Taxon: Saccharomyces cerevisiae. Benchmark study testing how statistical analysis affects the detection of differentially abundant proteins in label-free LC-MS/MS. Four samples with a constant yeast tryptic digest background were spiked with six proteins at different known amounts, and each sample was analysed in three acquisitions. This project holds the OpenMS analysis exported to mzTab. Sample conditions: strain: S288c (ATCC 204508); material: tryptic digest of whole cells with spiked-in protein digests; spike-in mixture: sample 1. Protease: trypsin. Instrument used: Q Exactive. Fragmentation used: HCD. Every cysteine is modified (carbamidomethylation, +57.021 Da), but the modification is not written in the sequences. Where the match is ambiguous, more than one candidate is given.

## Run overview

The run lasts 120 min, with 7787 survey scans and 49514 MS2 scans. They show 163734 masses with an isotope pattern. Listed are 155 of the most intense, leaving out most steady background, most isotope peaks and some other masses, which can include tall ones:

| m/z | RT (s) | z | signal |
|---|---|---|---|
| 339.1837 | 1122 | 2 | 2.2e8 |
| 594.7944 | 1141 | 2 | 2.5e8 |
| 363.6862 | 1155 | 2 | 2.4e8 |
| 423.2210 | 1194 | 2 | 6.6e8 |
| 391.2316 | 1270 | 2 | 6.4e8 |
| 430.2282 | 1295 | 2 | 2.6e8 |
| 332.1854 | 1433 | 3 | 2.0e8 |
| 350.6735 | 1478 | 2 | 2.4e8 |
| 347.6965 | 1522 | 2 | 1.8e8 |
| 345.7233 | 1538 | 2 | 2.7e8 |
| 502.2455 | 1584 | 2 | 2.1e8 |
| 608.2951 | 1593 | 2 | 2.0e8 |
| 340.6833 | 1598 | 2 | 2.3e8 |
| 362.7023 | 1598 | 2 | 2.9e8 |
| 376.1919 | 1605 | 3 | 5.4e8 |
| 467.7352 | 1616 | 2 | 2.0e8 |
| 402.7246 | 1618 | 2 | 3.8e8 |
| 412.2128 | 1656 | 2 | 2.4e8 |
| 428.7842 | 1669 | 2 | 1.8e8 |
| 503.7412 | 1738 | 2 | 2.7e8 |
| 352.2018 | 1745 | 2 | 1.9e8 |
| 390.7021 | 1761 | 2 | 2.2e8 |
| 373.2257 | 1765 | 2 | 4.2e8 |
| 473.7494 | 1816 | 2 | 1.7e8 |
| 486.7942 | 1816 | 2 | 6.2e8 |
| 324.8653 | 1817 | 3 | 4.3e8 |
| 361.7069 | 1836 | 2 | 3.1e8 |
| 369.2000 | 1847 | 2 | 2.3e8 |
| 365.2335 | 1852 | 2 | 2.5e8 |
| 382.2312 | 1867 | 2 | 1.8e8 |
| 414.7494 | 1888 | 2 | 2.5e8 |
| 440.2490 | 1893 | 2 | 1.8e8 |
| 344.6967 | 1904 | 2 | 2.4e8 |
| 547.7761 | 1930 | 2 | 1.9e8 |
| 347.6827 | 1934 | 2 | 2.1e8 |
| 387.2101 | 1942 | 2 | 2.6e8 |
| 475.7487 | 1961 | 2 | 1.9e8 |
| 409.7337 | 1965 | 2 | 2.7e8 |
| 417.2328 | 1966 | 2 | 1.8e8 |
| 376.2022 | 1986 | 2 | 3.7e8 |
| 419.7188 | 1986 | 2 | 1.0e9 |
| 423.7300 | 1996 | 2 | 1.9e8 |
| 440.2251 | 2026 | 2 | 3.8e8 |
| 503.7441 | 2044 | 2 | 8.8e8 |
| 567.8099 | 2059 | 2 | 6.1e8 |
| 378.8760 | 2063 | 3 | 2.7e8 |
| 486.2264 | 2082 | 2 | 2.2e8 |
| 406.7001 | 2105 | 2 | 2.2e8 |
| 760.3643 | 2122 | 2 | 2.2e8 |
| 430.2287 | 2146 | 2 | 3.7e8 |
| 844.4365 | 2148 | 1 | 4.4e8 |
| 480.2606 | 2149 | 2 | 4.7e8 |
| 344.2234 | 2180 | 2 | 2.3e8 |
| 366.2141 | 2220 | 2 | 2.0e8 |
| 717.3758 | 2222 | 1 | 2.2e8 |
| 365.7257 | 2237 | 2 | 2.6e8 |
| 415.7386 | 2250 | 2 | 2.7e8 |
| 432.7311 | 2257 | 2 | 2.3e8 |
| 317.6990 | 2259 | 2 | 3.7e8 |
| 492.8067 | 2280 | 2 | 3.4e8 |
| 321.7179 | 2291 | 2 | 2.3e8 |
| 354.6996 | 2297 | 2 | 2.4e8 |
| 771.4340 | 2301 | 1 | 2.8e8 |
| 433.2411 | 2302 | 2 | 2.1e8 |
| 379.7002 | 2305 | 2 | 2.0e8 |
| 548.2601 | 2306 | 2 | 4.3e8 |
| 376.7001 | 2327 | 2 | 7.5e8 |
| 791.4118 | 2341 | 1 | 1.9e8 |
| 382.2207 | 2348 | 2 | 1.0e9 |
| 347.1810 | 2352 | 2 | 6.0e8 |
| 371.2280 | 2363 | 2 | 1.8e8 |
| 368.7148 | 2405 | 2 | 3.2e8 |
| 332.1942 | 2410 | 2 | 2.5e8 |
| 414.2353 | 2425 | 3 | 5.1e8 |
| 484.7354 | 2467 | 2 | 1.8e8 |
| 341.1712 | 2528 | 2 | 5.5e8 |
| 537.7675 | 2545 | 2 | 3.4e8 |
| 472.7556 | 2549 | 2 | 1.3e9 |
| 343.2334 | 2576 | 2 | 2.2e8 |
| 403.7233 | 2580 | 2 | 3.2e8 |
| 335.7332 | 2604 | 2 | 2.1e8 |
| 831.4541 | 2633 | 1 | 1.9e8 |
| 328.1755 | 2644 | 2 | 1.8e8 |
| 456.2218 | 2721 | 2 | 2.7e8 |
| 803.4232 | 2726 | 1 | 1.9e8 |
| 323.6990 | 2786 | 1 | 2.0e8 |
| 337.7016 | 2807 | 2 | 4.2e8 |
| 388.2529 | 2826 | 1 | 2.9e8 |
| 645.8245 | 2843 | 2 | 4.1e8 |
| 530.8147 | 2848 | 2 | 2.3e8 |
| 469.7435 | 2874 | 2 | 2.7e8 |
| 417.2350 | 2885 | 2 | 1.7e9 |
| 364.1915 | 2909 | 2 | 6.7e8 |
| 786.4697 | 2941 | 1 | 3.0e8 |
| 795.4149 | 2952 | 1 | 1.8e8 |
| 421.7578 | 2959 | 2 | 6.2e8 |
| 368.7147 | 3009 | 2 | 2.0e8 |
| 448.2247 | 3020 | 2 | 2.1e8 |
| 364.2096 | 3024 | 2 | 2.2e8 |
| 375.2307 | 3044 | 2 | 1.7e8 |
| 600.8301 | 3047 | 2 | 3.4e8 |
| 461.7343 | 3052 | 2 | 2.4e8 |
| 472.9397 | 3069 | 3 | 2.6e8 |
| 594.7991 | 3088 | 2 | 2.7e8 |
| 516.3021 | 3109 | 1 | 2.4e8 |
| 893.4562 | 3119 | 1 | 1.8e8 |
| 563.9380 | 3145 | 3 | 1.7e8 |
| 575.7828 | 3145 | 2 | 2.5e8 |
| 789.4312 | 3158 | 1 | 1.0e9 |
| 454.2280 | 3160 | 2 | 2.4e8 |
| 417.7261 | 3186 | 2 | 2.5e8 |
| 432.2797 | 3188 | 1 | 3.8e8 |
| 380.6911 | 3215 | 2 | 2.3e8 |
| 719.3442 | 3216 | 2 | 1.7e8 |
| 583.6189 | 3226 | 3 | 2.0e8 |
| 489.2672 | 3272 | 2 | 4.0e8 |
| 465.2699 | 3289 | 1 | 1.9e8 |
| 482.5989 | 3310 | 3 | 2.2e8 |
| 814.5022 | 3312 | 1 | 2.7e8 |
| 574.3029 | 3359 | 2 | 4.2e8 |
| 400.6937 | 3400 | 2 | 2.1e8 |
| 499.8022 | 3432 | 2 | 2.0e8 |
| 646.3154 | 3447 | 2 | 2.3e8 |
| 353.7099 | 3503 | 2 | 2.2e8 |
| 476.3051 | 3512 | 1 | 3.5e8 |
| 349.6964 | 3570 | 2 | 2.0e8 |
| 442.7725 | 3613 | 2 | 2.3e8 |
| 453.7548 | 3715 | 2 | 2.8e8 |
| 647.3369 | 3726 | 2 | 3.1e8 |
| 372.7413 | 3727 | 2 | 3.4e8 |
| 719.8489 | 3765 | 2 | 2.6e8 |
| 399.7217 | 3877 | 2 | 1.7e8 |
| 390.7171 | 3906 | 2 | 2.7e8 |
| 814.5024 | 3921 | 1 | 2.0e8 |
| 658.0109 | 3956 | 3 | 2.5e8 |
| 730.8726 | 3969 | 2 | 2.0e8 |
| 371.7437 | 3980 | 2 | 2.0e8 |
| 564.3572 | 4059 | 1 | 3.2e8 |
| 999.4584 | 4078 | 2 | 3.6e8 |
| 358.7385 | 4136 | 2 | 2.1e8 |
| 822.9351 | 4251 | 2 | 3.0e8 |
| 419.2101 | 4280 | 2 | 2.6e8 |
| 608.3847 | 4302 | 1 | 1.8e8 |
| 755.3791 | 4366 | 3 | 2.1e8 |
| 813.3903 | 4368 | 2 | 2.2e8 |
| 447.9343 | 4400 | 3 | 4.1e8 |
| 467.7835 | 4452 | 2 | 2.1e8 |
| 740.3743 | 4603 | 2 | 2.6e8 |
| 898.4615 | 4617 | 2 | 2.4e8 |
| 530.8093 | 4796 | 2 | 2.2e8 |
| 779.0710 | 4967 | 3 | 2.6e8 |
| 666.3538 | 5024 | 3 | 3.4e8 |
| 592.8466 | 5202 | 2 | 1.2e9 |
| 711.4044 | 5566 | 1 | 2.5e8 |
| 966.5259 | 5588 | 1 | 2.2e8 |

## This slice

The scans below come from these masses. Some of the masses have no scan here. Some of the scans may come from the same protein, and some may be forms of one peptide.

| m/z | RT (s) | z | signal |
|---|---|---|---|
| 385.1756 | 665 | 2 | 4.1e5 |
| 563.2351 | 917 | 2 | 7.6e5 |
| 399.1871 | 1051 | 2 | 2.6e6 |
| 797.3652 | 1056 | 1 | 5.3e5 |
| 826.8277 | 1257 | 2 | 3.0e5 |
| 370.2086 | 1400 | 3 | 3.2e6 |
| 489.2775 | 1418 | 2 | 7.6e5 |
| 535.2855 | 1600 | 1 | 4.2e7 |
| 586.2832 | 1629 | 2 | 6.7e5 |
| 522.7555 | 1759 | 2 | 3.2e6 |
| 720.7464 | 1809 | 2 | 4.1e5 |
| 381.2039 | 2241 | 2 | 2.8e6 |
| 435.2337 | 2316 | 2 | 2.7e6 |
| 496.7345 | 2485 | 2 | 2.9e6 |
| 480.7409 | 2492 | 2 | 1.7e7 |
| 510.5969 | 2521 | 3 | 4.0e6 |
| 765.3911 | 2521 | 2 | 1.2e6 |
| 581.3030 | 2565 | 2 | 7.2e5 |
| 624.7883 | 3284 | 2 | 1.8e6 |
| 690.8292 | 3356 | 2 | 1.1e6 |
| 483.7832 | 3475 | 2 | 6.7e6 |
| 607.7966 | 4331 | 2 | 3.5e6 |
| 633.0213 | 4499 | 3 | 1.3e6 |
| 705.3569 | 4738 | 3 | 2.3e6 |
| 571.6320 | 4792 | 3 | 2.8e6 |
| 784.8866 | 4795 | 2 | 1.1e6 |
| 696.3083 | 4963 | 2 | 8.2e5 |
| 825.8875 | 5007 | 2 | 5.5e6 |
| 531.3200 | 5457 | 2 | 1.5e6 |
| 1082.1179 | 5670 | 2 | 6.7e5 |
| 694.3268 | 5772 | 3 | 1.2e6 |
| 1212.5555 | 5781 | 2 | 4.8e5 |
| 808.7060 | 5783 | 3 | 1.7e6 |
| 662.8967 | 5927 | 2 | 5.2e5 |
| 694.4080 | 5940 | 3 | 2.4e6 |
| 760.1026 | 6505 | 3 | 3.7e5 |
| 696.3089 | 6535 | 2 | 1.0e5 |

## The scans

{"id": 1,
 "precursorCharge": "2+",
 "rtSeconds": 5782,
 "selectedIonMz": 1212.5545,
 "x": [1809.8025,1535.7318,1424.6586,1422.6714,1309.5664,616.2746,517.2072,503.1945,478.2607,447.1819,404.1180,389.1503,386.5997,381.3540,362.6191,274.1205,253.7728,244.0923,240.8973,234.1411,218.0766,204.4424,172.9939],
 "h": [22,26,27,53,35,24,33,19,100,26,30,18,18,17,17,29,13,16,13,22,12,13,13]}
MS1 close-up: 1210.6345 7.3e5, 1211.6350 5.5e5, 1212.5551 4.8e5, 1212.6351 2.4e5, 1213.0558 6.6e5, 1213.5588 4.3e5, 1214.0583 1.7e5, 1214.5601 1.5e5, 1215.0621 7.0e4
Ranking:
1) ICDQVSDAILDACLEQDPFSK: 0.90
Source protein: S-adenosylmethionine synthase 2 (SAM2, P19358)
Labelled peaks:
234.1411	y2
244.0923	internal DQ
274.1205	b2
389.1503	b3
447.1819	internal DPFS
478.2607	y4
517.2072	b4
616.2746	b5
1309.5664	y11
1422.6714	y12
1535.7318	y13

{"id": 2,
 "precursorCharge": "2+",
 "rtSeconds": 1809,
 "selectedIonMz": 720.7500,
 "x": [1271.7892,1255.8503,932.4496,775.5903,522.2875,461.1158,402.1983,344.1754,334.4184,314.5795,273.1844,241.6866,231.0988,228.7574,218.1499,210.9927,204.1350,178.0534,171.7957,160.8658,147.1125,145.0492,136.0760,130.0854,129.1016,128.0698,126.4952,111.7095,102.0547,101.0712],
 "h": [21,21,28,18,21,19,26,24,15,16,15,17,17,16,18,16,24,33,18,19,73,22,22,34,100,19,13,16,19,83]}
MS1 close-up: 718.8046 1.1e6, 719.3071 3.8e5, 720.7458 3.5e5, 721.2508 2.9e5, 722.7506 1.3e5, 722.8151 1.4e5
Ranking: no reliable match

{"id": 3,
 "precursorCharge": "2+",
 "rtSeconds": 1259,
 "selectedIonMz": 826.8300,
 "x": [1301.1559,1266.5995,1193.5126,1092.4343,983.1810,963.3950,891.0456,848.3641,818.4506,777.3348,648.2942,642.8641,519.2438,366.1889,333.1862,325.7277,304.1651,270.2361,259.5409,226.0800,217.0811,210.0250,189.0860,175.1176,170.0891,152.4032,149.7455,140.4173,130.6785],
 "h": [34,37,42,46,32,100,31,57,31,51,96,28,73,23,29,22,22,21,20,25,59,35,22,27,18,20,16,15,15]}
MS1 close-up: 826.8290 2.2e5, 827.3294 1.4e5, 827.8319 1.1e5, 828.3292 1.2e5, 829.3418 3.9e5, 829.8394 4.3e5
Ranking:
1) SEENTEDAEEGEGTR: 0.99
Source protein: SAGA complex subunit SGF29 (SGF29, P25554)
Labelled peaks:
175.1176	y1
189.0860	a2
217.0811	b2
333.1862	y3
519.2438	y5
648.2942	y6
777.3348	y7
848.3641	y8
963.3950	y9
1092.4343	y10

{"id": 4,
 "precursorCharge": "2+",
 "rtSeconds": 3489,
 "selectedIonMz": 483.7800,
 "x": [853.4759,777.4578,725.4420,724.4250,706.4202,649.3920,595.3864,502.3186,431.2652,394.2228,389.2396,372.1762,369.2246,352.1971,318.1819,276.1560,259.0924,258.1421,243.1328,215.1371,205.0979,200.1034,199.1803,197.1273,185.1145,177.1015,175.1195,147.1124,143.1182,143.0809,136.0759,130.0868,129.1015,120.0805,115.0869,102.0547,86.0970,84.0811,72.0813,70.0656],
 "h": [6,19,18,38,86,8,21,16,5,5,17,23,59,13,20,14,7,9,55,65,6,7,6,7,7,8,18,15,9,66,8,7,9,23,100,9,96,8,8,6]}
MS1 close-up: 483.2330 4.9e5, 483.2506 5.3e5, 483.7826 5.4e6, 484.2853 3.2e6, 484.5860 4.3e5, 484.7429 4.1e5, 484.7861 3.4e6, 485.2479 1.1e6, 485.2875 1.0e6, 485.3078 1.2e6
Ranking:
1) LEEILPPR: 0.90
Source protein: Mitochondrial protein import protein MAS5 (YDJ1, P25491)
Labelled peaks:
70.0656	immonium P
86.0970	immonium L/I
102.0547	immonium E
175.1195	y1
215.1371	a2
243.1328	b2
259.0924	internal EE
352.1971	y3-NH3
369.2246	y3
372.1762	b3
595.3864	y5
706.4202	y6-H2O
724.4250	y6
853.4759	y7

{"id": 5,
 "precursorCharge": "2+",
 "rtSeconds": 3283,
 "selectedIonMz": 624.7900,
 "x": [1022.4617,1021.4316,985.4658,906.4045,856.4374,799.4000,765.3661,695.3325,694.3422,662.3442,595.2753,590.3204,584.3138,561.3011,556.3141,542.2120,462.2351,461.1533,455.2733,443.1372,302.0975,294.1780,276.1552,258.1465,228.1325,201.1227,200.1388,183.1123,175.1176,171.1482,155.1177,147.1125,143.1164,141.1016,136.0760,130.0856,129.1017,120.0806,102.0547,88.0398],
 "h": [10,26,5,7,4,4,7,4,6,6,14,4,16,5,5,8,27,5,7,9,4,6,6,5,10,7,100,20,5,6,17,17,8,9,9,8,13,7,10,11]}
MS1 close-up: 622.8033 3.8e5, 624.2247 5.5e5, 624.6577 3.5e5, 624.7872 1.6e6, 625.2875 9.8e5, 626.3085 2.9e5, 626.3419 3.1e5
Ranking:
1) NIDDETVWEK: 0.99
Source protein: Histone-lysine N-methyltransferase SET5 (SET5, P38890)
Labelled peaks:
88.0398	immonium D
102.0547	immonium E
129.1017	y1-H2O
130.0856	y1-NH3
147.1125	y1
183.1123	internal TV-H2O
200.1388	a2
201.1227	internal TV
228.1325	b2
258.1465	y2-H2O
276.1552	y2
462.2351	y3
561.3011	y4
662.3442	y5
906.4045	y7
1021.4316	y8

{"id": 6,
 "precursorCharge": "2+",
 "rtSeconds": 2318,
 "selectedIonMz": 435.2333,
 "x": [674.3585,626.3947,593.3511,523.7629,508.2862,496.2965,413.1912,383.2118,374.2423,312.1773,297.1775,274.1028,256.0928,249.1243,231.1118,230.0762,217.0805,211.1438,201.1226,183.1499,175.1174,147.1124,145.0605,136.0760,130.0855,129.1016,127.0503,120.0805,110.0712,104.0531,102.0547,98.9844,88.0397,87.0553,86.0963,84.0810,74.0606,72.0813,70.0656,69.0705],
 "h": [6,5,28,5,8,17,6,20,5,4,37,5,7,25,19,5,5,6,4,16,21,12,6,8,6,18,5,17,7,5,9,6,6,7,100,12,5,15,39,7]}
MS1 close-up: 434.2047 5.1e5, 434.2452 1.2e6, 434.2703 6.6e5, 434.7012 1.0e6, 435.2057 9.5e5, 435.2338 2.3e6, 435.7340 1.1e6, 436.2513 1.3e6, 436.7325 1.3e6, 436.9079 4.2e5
Ranking:
1) EFPLAHR: 0.99
Source protein: 5-aminolevulinate synthase, mitochondrial (HEM1, P09950)
Labelled peaks:
70.0656	immonium P
86.0963	immonium L/I
102.0547	a1
110.0712	immonium H
120.0805	immonium F
175.1174	y1
183.1499	internal PL-CO
211.1438	internal PL
249.1243	a2
297.1775	y5++
312.1773	y2
383.2118	y3
496.2965	y4
593.3511	y5

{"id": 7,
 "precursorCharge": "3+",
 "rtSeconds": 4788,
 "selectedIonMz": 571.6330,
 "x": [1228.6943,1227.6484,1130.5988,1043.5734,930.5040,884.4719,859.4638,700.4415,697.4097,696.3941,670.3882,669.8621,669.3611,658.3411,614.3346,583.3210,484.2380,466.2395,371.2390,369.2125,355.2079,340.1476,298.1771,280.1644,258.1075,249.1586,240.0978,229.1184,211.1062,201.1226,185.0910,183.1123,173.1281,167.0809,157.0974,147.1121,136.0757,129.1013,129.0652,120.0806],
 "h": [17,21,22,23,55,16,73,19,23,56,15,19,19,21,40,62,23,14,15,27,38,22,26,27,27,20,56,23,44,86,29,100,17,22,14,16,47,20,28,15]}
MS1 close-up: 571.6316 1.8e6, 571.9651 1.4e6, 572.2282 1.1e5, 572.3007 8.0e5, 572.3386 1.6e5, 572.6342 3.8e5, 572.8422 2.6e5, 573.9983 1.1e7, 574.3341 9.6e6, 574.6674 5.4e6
Ranking:
1) EVEQPSLAYLVEHAK: 0.99
Source protein: Nuclear migration protein NUM1 (NUM1, Q00402)
Labelled peaks:
129.1013	y1-H2O
136.0757	immonium Y
147.1121	y1
157.0974	internal PS-CO
167.0809	internal PS-H2O
185.0910	internal PS
201.1226	a2
211.1062	b2-H2O
229.1184	b2
240.0978	internal EQ-H2O
258.1075	internal EQ
280.1644	internal PSL-H2O
298.1771	internal PSL
340.1476	b3-H2O
355.2079	y3
369.2125	internal PSLA
466.2395	y4-H2O
583.3210	y5
614.3346	y11++
669.3611	y12-H2O++
669.8621	y12-NH3++
696.3941	y6
859.4638	y7
930.5040	y8
1043.5734	y9
1130.5988	y10

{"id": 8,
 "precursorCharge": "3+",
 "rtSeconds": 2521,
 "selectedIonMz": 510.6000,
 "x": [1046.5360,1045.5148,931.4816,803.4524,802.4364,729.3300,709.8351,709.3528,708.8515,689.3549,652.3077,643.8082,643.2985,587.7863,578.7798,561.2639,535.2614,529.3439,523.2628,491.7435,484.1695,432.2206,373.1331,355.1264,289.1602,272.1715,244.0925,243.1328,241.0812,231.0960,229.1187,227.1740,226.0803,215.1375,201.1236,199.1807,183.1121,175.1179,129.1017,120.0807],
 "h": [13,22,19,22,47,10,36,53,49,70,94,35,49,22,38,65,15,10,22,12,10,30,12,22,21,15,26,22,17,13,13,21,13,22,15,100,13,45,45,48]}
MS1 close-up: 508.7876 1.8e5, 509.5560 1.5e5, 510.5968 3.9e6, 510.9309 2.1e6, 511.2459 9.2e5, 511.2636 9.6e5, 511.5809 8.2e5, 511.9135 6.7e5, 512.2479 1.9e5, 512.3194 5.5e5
Ranking:
1) ILEENELKEQER: 0.90
Source protein: a variant or close relative of RNA polymerase-associated protein CTR9 (CTR9, P89105)
Labelled peaks:
175.1179	y1
199.1807	a2
215.1375	internal LE-CO
226.0803	internal EN-H2O
227.1740	b2
243.1328	internal LE
244.0925	internal EN
355.1264	internal EEN-H2O
373.1331	internal EEN
432.2206	y3
523.2628	y8++
561.2639	y4
578.7798	y9-H2O++
587.7863	y9++
643.2985	y10-H2O++
652.3077	y10++
689.3549	y5
708.8515	y11++
709.3528	y11++ 13C
802.4364	y6
931.4816	y7
1045.5148	y8

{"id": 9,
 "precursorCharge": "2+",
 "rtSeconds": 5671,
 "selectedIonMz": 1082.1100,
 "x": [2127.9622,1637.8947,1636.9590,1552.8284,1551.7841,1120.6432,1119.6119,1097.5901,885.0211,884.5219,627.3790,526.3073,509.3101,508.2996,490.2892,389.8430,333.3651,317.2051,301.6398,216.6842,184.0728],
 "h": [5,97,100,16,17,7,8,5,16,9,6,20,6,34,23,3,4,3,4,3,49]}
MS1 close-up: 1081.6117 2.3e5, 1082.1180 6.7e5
Ranking: unknown

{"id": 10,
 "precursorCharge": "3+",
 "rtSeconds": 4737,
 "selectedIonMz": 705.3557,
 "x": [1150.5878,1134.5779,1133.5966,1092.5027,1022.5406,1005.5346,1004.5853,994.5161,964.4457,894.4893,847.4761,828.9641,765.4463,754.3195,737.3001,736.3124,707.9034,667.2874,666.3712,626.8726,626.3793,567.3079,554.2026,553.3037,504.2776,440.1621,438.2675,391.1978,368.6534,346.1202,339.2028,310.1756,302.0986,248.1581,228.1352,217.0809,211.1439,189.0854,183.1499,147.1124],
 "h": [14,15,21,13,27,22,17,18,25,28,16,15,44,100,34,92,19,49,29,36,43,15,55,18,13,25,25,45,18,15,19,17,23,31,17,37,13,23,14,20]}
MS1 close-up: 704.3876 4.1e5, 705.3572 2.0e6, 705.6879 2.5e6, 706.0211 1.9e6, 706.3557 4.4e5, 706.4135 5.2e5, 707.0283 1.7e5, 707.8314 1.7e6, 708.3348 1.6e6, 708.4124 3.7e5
Ranking:
1) [Acetyl]-MEHNLSPLQQEVLDKYK: 0.99
Source protein: DASH complex subunit DAD3 (DAD3, P69850)
Labelled peaks:
147.1124	y1
183.1499	internal PL-CO
211.1439	internal PL
228.1352	internal NL
310.1756	y2
339.2028	internal PLQ
368.6534	b6-H2O++
438.2675	y3
440.1621	b3
553.3037	y4
554.2026	b4
666.3712	y5
667.2874	b5
736.3124	b6-H2O
737.3001	b6-NH3
754.3195	b6
765.4463	y6
828.9641	y14-H2O++
894.4893	y7
964.4457	b8
1005.5346	y8-NH3
1022.5406	y8
1092.5027	b9
1133.5966	y9-NH3
1150.5878	y9

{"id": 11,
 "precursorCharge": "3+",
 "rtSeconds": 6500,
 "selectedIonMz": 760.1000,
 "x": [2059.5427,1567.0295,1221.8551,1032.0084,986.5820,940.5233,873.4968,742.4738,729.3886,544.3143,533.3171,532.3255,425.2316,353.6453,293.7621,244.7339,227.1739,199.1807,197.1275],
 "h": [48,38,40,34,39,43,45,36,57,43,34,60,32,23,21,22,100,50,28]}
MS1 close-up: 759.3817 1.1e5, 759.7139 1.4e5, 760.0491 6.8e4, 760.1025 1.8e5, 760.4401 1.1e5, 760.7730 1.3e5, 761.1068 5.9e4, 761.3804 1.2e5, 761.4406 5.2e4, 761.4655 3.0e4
Ranking:
1) ILATPVLDEINIIDLTPGSRK: 0.60
Source protein: U3 small nucleolar RNA-associated protein 13 (UTP13, Q05946), if the peptide is right
Labelled peaks:
199.1807	a2
227.1739	b2
544.3143	y5
940.5233	y17++
986.5820	y9

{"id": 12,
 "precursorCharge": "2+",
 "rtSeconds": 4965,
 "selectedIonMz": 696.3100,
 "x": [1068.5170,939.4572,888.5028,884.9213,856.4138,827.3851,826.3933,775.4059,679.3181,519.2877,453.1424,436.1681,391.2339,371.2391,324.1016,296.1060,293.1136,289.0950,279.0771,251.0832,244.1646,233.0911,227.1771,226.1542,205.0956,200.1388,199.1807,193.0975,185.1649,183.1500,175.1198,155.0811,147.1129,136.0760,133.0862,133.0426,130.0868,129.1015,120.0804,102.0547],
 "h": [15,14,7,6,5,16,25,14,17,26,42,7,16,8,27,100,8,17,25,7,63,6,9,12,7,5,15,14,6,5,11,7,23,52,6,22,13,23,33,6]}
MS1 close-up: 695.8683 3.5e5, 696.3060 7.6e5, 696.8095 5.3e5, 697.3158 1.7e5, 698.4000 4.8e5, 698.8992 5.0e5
Ranking:
1) CYELFCGAFPK: 0.99
Source protein: Histone-lysine N-methyltransferase SET5 (SET5, P38890)
Labelled peaks:
102.0547	immonium E
120.0804	immonium F
129.1015	y1-H2O
130.0868	y1-NH3
133.0426	a1
136.0760	immonium Y
147.1129	y1
226.1542	y2-H2O
244.1646	y2
289.0950	internal CGA
293.1136	internal YE
296.1060	a2
324.1016	b2
391.2339	y3
453.1424	b3
519.2877	y5
679.3181	y6
826.3933	y7
939.4572	y8
1068.5170	y9

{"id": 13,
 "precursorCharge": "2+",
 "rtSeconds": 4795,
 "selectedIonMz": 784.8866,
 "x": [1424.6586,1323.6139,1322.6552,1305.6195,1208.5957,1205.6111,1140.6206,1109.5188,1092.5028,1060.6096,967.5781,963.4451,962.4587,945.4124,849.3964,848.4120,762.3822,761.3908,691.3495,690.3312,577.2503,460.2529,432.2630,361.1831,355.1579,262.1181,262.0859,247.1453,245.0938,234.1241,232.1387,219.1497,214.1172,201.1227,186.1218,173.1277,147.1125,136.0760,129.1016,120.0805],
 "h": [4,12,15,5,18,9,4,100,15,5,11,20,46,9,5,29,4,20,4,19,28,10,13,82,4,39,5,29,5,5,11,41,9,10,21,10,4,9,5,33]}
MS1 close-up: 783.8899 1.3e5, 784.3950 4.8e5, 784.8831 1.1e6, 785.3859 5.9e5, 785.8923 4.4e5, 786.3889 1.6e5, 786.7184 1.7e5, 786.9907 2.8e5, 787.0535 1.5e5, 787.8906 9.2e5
Ranking:
1) VFNVFNSAISEEGR: 0.99
Source protein: Chromatin structure-remodeling complex protein RSC3 (RSC3, Q06639)
Labelled peaks:
120.0805	immonium F
173.1277	internal IS-CO
186.1218	internal NV-CO
201.1227	internal IS
214.1172	internal NV
219.1497	a2
232.1387	y2
234.1241	internal FN-CO
247.1453	b2
262.1181	internal FN
361.1831	b3
432.2630	a4
460.2529	b4
577.2503	y5
690.3312	y6
761.3908	y7
848.4120	y8
945.4124	y9-NH3
962.4587	y9
1092.5028	y10-NH3
1109.5188	y10
1208.5957	b11
1305.6195	y12-NH3
1322.6552	y12

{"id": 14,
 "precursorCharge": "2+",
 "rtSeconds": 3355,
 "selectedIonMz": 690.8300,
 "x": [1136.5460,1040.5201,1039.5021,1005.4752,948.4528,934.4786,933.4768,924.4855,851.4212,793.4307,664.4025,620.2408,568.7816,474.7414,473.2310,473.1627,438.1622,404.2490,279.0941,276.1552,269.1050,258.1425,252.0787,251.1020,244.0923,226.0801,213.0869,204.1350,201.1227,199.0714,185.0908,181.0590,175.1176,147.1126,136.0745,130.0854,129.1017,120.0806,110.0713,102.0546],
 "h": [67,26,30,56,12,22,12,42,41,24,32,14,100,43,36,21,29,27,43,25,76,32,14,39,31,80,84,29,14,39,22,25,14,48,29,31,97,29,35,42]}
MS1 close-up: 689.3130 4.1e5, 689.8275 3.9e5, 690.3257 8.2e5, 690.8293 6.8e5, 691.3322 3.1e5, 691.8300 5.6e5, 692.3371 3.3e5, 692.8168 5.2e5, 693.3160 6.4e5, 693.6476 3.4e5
Ranking:
1) ENPDMEFLKEK picked at isotope +1: 0.99
Source protein: Nuclear migration protein NUM1 (NUM1, Q00402)
Labelled peaks:
102.0546	a1
120.0806	immonium F
129.1017	y1-H2O
130.0854	y1-NH3
147.1126	y1
185.0908	internal PD-CO
213.0869	internal PD
226.0801	b2-H2O
244.0923	b2
258.1425	y2-H2O
276.1552	y2
404.2490	y3
438.1622	b4-H2O
568.7816	y9++
620.2408	internal PDMEF
664.4025	y5
924.4855	y7
1039.5021	y8

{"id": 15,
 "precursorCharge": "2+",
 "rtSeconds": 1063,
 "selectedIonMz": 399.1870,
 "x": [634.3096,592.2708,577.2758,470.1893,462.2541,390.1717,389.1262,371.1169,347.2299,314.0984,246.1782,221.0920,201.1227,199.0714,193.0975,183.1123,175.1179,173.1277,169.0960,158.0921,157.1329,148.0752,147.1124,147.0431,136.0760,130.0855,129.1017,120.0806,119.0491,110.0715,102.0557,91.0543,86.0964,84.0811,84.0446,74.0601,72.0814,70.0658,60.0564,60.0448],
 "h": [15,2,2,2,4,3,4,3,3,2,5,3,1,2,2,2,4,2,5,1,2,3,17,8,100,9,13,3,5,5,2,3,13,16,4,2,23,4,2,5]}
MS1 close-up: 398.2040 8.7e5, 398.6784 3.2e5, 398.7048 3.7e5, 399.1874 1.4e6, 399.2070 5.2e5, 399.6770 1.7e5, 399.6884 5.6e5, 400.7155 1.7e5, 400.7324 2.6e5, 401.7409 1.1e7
Ranking:
1) YGDDTVK: 0.99
Source protein: V-type proton ATPase subunit H (VMA13, P41807)
Labelled peaks:
72.0814	immonium V
74.0601	immonium T
84.0811	immonium K-NH3
129.1017	y1-H2O
130.0855	y1-NH3
136.0760	immonium Y
147.1124	y1
173.1277	internal TV-CO
183.1123	internal TV-H2O
193.0975	a2
201.1227	internal TV
221.0920	b2
246.1782	y2
347.2299	y3
389.1262	internal GDDT
462.2541	y4
577.2758	y5
634.3096	y6

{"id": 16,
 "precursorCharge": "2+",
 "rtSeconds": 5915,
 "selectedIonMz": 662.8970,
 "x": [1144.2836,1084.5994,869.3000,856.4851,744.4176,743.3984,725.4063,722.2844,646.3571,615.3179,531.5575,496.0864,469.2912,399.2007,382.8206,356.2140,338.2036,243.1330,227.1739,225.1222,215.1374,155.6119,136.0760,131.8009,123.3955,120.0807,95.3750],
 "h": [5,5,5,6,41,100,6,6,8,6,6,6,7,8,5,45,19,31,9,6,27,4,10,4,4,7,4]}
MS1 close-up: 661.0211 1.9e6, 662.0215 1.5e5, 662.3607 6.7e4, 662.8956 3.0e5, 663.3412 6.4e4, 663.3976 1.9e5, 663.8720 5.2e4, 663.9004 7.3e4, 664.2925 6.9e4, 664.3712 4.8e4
Ranking:
1) ELLLIPPGFPTK: 0.90
Source protein: SAGA complex subunit SGF29 (SGF29, P25554)
Labelled peaks:
120.0807	immonium F
215.1374	a2
225.1222	b2-H2O
227.1739	internal LL
243.1330	b2
338.2036	b3-H2O
356.2140	b3
399.2007	internal PPGF
469.2912	b4
646.3571	y6
725.4063	y7-H2O
743.3984	y7
856.4851	y8

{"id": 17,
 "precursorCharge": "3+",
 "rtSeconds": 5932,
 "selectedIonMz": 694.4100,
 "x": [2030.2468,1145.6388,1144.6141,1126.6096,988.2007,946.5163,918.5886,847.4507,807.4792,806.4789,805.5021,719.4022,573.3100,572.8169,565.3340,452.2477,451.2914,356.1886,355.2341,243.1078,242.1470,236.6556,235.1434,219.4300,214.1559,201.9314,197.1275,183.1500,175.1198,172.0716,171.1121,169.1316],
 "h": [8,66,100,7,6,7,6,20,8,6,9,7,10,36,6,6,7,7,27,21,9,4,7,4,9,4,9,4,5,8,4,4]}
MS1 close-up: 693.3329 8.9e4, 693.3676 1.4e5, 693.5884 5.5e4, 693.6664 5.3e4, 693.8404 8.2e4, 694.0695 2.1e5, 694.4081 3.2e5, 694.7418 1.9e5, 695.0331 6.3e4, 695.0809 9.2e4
Ranking:
1) QLLLLGNALPTVQSLSERK picked at isotope +1: 0.85
Source protein: V-type proton ATPase subunit H (VMA13, P41807)
Labelled peaks:
171.1121	internal LG
172.0716	internal GN
214.1559	a2
242.1470	b2
243.1078	internal GNA
355.2341	b3
356.1886	internal LGNA
451.2914	b4-NH3
572.8169	y10++
719.4022	y6
805.5021	b8-H2O
806.4789	b8-NH3
807.4792	b8-NH3 13C
847.4507	y7
918.5886	b9-H2O
946.5163	y8
1126.6096	y10-H2O
1144.6141	y10

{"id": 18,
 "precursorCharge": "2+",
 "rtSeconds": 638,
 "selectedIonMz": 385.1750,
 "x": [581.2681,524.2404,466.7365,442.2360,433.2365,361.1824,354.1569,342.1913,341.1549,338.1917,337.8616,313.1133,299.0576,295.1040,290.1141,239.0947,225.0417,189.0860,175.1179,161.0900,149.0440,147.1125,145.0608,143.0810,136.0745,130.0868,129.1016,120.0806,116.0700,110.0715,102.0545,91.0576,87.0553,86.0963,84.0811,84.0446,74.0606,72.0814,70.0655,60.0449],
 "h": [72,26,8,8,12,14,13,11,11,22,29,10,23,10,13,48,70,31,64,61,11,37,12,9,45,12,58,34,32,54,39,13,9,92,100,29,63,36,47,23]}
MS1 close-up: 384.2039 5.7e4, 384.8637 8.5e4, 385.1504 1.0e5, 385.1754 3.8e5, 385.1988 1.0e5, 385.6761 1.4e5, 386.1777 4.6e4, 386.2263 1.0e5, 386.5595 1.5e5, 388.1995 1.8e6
Ranking:
1) TSGYADR: 0.99
Source protein: 1,3-beta-glucanosyltransferase GAS1 (GAS1, P22146)
Labelled peaks:
60.0449	immonium S
74.0606	a1
136.0745	immonium Y
161.0900	a2
175.1179	y1
189.0860	b2
361.1824	y3
524.2404	y4
581.2681	y5

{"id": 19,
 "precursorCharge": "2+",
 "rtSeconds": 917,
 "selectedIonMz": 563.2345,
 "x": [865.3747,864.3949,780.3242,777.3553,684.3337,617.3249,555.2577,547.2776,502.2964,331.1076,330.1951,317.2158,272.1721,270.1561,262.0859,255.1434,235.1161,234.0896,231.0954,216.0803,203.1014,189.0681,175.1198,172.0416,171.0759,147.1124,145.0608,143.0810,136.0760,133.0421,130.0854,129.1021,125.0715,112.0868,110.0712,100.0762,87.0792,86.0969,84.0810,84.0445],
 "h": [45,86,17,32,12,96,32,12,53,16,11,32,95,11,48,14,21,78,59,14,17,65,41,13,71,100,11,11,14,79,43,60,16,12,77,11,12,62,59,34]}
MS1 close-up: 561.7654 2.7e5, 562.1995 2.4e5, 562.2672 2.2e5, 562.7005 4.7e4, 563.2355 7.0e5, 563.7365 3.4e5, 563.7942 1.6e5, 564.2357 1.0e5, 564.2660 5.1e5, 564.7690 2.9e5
Ranking:
1) CTSCN[Deamidated]GQGIK: 0.99
Source protein: Mitochondrial protein import protein MAS5 (YDJ1, P25491)
Labelled peaks:
84.0445	immonium Q-NH3
84.0810	immonium K-NH3
86.0969	immonium L/I
129.1021	y1-H2O
130.0854	y1-NH3
133.0421	a1
147.1124	y1
234.0896	a2
262.0859	b2
317.2158	y3
331.1076	b3-H2O
502.2964	y5
617.3249	y6
777.3553	y7
864.3949	y8

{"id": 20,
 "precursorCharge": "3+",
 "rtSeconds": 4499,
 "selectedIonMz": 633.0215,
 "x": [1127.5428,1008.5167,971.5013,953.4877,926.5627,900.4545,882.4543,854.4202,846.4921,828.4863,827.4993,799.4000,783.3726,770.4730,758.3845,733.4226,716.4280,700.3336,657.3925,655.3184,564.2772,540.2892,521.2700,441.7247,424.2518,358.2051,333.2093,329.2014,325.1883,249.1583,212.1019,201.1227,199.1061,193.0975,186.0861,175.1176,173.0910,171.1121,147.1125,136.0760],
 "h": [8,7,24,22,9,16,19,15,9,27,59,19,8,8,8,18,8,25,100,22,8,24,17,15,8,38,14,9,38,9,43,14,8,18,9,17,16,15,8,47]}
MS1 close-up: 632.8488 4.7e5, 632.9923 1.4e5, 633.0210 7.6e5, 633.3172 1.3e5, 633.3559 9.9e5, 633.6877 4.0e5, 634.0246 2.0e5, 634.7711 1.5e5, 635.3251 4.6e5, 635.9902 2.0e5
Ranking:
1) YIGHSAAVTAVGLPNIVSK: 0.99
Source protein: U3 small nucleolar RNA-associated protein 13 (UTP13, Q05946)
Labelled peaks:
136.0760	immonium Y
147.1125	y1
171.1121	internal IG
173.0910	internal TA
201.1227	internal VT
212.1019	internal PN
249.1583	a2
325.1883	internal LPN
329.2014	y6++
333.2093	y3
424.2518	internal PNIV
441.7247	b9-H2O++
657.3925	y6
700.3336	b7
770.4730	y7
799.4000	b8
827.4993	y8
882.4543	b9-H2O
900.4545	b9
926.5627	y9
953.4877	b10-H2O
971.5013	b10

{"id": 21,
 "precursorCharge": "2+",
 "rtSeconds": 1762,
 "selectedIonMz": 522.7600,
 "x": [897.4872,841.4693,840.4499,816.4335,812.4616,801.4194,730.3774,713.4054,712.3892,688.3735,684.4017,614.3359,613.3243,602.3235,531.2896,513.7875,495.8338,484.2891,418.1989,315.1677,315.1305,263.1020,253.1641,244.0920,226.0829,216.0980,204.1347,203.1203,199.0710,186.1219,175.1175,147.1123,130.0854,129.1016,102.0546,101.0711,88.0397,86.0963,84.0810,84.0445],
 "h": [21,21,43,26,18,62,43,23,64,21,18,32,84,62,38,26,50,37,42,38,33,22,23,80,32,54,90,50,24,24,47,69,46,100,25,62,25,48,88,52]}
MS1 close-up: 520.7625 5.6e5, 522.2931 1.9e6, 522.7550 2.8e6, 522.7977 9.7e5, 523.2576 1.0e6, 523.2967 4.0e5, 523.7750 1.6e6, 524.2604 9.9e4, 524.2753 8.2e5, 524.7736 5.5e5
Ranking:
1) NEAQAIAGDR: 0.90
Source protein: Ribosome biogenesis protein TSR1 (TSR1, Q07381)
Labelled peaks:
84.0445	immonium E-H2O
86.0963	immonium L/I
88.0397	immonium D
101.0711	immonium Q
102.0546	immonium E
175.1175	y1
216.0980	a2
226.0829	b2-H2O
244.0920	b2
315.1305	b3
418.1989	y4
531.2896	y5
602.3235	y6
730.3774	y7
801.4194	y8

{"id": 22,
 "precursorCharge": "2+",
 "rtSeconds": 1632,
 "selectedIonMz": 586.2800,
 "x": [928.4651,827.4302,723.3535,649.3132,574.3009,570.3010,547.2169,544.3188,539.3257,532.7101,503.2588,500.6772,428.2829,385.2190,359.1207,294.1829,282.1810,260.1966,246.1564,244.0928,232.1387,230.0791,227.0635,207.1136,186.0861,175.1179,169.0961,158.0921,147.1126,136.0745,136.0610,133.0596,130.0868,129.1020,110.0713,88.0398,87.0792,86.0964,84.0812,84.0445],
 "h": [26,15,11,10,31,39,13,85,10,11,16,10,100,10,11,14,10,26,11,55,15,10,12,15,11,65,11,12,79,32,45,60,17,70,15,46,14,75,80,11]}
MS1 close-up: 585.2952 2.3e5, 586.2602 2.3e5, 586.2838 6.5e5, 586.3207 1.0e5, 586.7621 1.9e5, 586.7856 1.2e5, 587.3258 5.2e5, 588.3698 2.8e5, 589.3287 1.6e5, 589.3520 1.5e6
Ranking:
1) DQDQEQPALK: 0.99
Source protein: Uncharacterized protein YER034W (YER034W, P40022)
Labelled peaks:
84.0445	immonium E-H2O
84.0812	immonium K-NH3
86.0964	immonium L/I
88.0398	a1
129.1020	y1-H2O
130.0868	y1-NH3
147.1126	y1
227.0635	b2-NH3
244.0928	b2
260.1966	y2
282.1810	internal PAL
359.1207	b3
428.2829	y4
539.3257	y5-NH3
928.4651	y8

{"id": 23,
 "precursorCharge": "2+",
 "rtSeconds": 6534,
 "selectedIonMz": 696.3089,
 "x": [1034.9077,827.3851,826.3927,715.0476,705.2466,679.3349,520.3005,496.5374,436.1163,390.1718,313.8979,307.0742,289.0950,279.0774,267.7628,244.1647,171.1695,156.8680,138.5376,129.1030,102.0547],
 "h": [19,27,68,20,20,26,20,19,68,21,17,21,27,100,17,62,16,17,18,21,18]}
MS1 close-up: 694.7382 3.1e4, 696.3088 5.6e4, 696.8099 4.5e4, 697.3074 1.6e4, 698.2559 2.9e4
Ranking:
1) CYELFCGAFPK: 0.90
Source protein: Histone-lysine N-methyltransferase SET5 (SET5, P38890)
Labelled peaks:
102.0547	immonium E
129.1030	y1-H2O
244.1647	y2
289.0950	internal CGA
679.3349	y6
826.3927	y7

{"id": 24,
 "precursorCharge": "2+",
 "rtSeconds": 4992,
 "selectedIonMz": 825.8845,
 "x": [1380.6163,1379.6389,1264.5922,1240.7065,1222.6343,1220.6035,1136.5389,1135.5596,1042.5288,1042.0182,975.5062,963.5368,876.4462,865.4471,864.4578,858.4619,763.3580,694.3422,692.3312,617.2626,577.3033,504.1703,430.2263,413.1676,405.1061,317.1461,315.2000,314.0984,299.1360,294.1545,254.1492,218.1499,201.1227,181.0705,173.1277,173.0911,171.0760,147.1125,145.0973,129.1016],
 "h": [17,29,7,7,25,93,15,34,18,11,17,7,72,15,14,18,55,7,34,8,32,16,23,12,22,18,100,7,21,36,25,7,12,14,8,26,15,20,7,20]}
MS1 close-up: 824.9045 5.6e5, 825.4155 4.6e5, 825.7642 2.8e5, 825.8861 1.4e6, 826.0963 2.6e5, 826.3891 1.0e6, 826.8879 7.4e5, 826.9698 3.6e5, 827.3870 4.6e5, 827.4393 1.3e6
Ranking:
1) ATVDECVLADFDPAK: 0.99
Source protein: Mitochondrial protein import protein MAS5 (YDJ1, P25491)
Labelled peaks:
129.1016	y1-H2O
145.0973	a2
147.1125	y1
173.0911	b2
201.1227	y2-NH3
218.1499	y2
254.1492	b3-H2O
315.2000	y3
405.1061	internal DEC
430.2263	y4
577.3033	y5
692.3312	y6
763.3580	y7
876.4462	y8
975.5062	y9
1135.5596	y10
1264.5922	y11
1379.6389	y12

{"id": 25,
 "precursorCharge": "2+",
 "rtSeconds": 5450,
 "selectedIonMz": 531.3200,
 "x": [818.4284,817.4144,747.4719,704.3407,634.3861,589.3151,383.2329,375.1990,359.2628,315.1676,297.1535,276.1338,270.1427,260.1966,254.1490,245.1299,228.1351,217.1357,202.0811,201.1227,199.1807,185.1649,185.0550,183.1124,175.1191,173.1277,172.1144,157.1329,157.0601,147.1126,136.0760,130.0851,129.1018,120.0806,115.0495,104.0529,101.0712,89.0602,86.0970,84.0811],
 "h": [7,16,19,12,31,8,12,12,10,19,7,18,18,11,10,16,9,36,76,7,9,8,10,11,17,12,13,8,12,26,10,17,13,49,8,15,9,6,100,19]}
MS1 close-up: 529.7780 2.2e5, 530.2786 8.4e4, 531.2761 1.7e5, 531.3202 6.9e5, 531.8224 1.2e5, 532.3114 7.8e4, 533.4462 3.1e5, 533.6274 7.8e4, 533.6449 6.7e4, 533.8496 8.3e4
Ranking:
1) SNLLFQVLK: 0.99
Source protein: Nicotinamide mononucleotide adenylyltransferase (POF1, P25576)
Labelled peaks:
84.0811	immonium K-NH3
86.0970	immonium L/I
101.0712	immonium Q
120.0806	immonium F
129.1018	y1-H2O
130.0851	y1-NH3
147.1126	y1
185.0550	b2-NH3
202.0811	b2
228.1351	internal NL
260.1966	y2
276.1338	internal FQ
297.1535	b3-H2O
315.1676	b3
359.2628	y3
375.1990	internal FQV
634.3861	y5
747.4719	y6

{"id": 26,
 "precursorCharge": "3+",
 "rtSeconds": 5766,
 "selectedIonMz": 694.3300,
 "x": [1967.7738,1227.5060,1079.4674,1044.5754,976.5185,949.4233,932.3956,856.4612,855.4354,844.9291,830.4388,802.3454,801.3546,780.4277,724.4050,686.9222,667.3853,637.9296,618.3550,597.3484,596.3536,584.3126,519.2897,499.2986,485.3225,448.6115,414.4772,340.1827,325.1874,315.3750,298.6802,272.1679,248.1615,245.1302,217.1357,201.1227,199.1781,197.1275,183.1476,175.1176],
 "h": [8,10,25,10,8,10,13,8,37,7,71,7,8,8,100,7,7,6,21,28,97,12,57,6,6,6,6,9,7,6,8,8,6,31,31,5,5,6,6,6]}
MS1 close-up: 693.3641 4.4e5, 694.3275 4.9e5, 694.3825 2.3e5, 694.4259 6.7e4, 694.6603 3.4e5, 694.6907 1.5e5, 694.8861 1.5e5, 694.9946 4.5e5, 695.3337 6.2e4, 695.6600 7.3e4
Ranking:
1) MTGNHLYDFFMGAPLNPR: 0.99
Source protein: Delta(24(24(1)))-sterol reductase ERG4 (ERG4, P25340)
Labelled peaks:
175.1176	y1
272.1679	y2
298.6802	y5++
325.1874	internal PLN
499.2986	y4
596.3536	y5
667.3853	y6
724.4050	y7
855.4354	y8
932.3956	b8
1079.4674	b9

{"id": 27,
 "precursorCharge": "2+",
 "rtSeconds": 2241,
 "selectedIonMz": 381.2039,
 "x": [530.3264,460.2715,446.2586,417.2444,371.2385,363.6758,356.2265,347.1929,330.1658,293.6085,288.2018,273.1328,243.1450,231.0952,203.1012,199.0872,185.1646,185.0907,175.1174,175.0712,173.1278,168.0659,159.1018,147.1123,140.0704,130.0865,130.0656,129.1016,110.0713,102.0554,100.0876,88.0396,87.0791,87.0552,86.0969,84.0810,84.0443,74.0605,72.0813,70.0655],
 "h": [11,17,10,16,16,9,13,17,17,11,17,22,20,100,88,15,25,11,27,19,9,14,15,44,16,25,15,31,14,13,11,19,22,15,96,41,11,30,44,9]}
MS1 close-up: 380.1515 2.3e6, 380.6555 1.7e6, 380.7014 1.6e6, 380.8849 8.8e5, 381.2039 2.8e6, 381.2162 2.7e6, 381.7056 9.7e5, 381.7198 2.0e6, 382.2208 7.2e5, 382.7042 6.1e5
Ranking:
1) DSLEGLK: 0.85
Source protein: RNA polymerase-associated protein CTR9 (CTR9, P89105)
Labelled peaks:
84.0443	immonium E-H2O
84.0810	immonium K-NH3
86.0969	immonium L/I
88.0396	a1
102.0554	immonium E
129.1016	y1-H2O
130.0865	y1-NH3
147.1123	y1
175.0712	a2
330.1658	internal SLE
446.2586	y4

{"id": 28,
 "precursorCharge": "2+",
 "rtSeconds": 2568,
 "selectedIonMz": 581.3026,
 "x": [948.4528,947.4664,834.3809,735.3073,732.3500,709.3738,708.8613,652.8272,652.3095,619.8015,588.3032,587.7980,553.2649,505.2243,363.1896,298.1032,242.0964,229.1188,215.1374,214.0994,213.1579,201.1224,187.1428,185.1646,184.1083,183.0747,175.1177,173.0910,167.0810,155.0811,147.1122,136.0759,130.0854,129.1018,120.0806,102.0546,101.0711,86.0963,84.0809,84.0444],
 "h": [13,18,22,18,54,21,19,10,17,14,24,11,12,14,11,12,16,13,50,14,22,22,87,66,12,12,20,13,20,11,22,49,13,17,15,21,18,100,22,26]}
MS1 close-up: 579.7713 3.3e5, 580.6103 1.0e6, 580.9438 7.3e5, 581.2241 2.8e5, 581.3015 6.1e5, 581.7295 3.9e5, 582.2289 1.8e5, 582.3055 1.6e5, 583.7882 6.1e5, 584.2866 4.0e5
Ranking:
1) TLLVEENSEK: 0.99
Source protein: RNA polymerase-associated protein CTR9 (CTR9, P89105)
Labelled peaks:
84.0444	immonium E-H2O
84.0809	immonium K-NH3
86.0963	immonium L/I
102.0546	immonium E
129.1018	y1-H2O
130.0854	y1-NH3
147.1122	y1
187.1428	a2
215.1374	b2
363.1896	y3
735.3073	y6
834.3809	y7
947.4664	y8

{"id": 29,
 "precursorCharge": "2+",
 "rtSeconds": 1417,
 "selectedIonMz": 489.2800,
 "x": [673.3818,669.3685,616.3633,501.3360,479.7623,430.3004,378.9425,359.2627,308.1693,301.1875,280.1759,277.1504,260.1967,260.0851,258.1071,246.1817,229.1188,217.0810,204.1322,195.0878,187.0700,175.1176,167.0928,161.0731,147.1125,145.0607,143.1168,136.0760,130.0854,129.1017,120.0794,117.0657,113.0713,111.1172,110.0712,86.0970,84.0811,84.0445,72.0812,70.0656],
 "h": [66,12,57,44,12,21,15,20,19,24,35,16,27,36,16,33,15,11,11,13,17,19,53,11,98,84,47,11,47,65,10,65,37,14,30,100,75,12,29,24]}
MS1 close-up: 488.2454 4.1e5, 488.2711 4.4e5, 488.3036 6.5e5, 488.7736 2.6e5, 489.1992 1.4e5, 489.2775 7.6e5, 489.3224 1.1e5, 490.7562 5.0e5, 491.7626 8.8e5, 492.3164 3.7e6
Ranking: unassigned

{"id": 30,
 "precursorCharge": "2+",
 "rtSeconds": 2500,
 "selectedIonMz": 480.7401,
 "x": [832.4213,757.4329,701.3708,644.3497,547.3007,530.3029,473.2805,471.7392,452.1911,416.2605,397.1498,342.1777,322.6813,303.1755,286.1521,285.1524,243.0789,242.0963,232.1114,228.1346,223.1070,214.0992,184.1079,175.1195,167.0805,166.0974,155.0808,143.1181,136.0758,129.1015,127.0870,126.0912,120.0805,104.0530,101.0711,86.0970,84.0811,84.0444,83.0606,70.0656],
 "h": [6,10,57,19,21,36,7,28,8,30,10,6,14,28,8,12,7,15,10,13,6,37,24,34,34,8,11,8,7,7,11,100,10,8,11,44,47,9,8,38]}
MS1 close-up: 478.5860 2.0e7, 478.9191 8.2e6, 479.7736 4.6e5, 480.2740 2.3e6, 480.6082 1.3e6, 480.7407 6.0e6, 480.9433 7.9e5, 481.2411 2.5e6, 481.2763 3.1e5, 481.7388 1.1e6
Ranking:
1) QMGPMIQR: 0.99
Source protein: Mitochondrial protein import protein MAS5 (YDJ1, P25491)
Labelled peaks:
70.0656	immonium P
84.0444	immonium Q-NH3
86.0970	immonium L/I
101.0711	a1
104.0530	immonium M
127.0870	internal GP-CO
155.0808	internal GP
175.1195	y1
232.1114	a2
242.0963	b2-H2O
243.0789	b2-NH3
286.1521	y2-NH3
303.1755	y2
322.6813	y5++
397.1498	b4-NH3
416.2605	y3
471.7392	precursor-H2O++
547.3007	y4
644.3497	y5
701.3708	y6
832.4213	y7

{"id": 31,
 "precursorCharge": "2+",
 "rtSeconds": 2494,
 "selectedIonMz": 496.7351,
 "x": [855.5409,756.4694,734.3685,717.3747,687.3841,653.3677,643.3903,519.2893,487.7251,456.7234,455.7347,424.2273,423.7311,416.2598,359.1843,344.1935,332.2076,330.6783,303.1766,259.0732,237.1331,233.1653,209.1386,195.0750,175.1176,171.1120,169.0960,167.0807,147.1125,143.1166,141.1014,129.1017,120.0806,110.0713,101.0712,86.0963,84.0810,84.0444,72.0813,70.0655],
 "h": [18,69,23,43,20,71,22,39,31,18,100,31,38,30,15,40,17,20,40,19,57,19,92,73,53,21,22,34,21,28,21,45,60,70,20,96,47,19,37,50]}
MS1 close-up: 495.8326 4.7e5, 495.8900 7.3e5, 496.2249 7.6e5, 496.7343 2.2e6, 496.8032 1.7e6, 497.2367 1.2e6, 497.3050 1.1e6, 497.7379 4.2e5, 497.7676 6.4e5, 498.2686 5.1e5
Against scan 30, this peptide measures about 31.99 Da heavier. The peaks in common include scan 30's y1, y2 and y3.
Ranking:
1) QM[Oxidation]GPM[Oxidation]IQR: 0.99
Source protein: Mitochondrial protein import protein MAS5 (YDJ1, P25491)
Labelled peaks:
70.0655	immonium P
84.0444	immonium Q-NH3
86.0963	immonium L/I
101.0712	a1
175.1176	y1
259.0732	b2-NH3
303.1766	y2
330.6783	y5++
359.1843	y6++
416.2598	y3
487.7251	precursor-H2O++
653.3677	y6-CH4SO
717.3747	y6

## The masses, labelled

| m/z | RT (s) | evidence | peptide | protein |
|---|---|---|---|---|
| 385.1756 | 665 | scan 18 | TSGYADR | GAS1 |
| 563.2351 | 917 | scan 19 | CTSCN[Deamidated]GQGIK | YDJ1 |
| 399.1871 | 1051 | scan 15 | YGDDTVK | VMA13 |
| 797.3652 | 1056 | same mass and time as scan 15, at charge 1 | YGDDTVK | VMA13 |
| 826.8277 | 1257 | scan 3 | SEENTEDAEEGEGTR | SGF29 |
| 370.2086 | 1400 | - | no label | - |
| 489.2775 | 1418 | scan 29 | no label | - |
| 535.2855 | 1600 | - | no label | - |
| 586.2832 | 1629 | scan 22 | DQDQEQPALK | YER034W |
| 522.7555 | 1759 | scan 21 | NEAQAIAGDR | TSR1 |
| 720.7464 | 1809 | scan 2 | no label | - |
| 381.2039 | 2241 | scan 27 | DSLEGLK | CTR9 |
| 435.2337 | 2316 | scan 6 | EFPLAHR | HEM1 |
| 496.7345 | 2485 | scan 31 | QM[Oxidation]GPM[Oxidation]IQR | YDJ1 |
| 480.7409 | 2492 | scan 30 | QMGPMIQR | YDJ1 |
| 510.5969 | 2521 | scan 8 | ILEENELKEQER | a variant or close relative of CTR9 |
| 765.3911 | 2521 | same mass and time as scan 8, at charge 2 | ILEENELKEQER | a variant or close relative of CTR9 |
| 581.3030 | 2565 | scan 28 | TLLVEENSEK | CTR9 |
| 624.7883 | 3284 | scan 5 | NIDDETVWEK | SET5 |
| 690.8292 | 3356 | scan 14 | ENPDMEFLKEK picked at isotope +1 | NUM1 |
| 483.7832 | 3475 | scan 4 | LEEILPPR | YDJ1 |
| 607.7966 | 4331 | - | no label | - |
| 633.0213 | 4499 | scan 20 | YIGHSAAVTAVGLPNIVSK | UTP13 |
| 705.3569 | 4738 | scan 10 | [Acetyl]-MEHNLSPLQQEVLDKYK | DAD3 |
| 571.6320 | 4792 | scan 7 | EVEQPSLAYLVEHAK | NUM1 |
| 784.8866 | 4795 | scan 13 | VFNVFNSAISEEGR | RSC3 |
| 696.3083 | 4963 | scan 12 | CYELFCGAFPK | SET5 |
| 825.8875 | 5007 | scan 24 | ATVDECVLADFDPAK | YDJ1 |
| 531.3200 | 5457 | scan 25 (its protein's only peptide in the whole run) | SNLLFQVLK | POF1 (rests on one peptide) |
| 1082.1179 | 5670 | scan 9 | no label | - |
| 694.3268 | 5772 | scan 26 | MTGNHLYDFFMGAPLNPR | ERG4 |
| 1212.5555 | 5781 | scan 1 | ICDQVSDAILDACLEQDPFSK | SAM2 |
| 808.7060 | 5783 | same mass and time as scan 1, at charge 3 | ICDQVSDAILDACLEQDPFSK | SAM2 |
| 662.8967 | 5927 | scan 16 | ELLLIPPGFPTK | SGF29 |
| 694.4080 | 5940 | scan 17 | QLLLLGNALPTVQSLSERK picked at isotope +1 | VMA13 |
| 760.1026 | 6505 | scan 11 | ILATPVLDEINIIDLTPGSRK (uncertain) | UTP13, if the peptide is right |
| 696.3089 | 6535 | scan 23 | CYELFCGAFPK | SET5 |

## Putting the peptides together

- Scans 3 and 16: 2 peptides of SAGA complex subunit SGF29 (SGF29, P25554). These scans cover residues 83-97 and 182-193 of its 259 residues.
- Scans 4, 19, 24, 30 and 31: 4 peptides of Mitochondrial protein import protein MAS5 (YDJ1, P25491). These scans cover residues 159-168, 173-180, 349-356 and 365-379 of its 409 residues.
- Scans 5, 12 and 23: 2 peptides of Histone-lysine N-methyltransferase SET5 (SET5, P38890). These scans cover residues 312-332 of its 526 residues.
- Scans 7 and 14: 2 peptides of Nuclear migration protein NUM1 (NUM1, Q00402). These scans cover residues 623-633 and 724-738 of its 2748 residues.
- Scans 8, 27 and 28: 3 peptides of RNA polymerase-associated protein CTR9 (CTR9, P89105) or of its close relatives.
- Scans 15 and 17: 2 peptides of V-type proton ATPase subunit H (VMA13, P41807). These scans cover residues 109-115 and 311-329 of its 478 residues.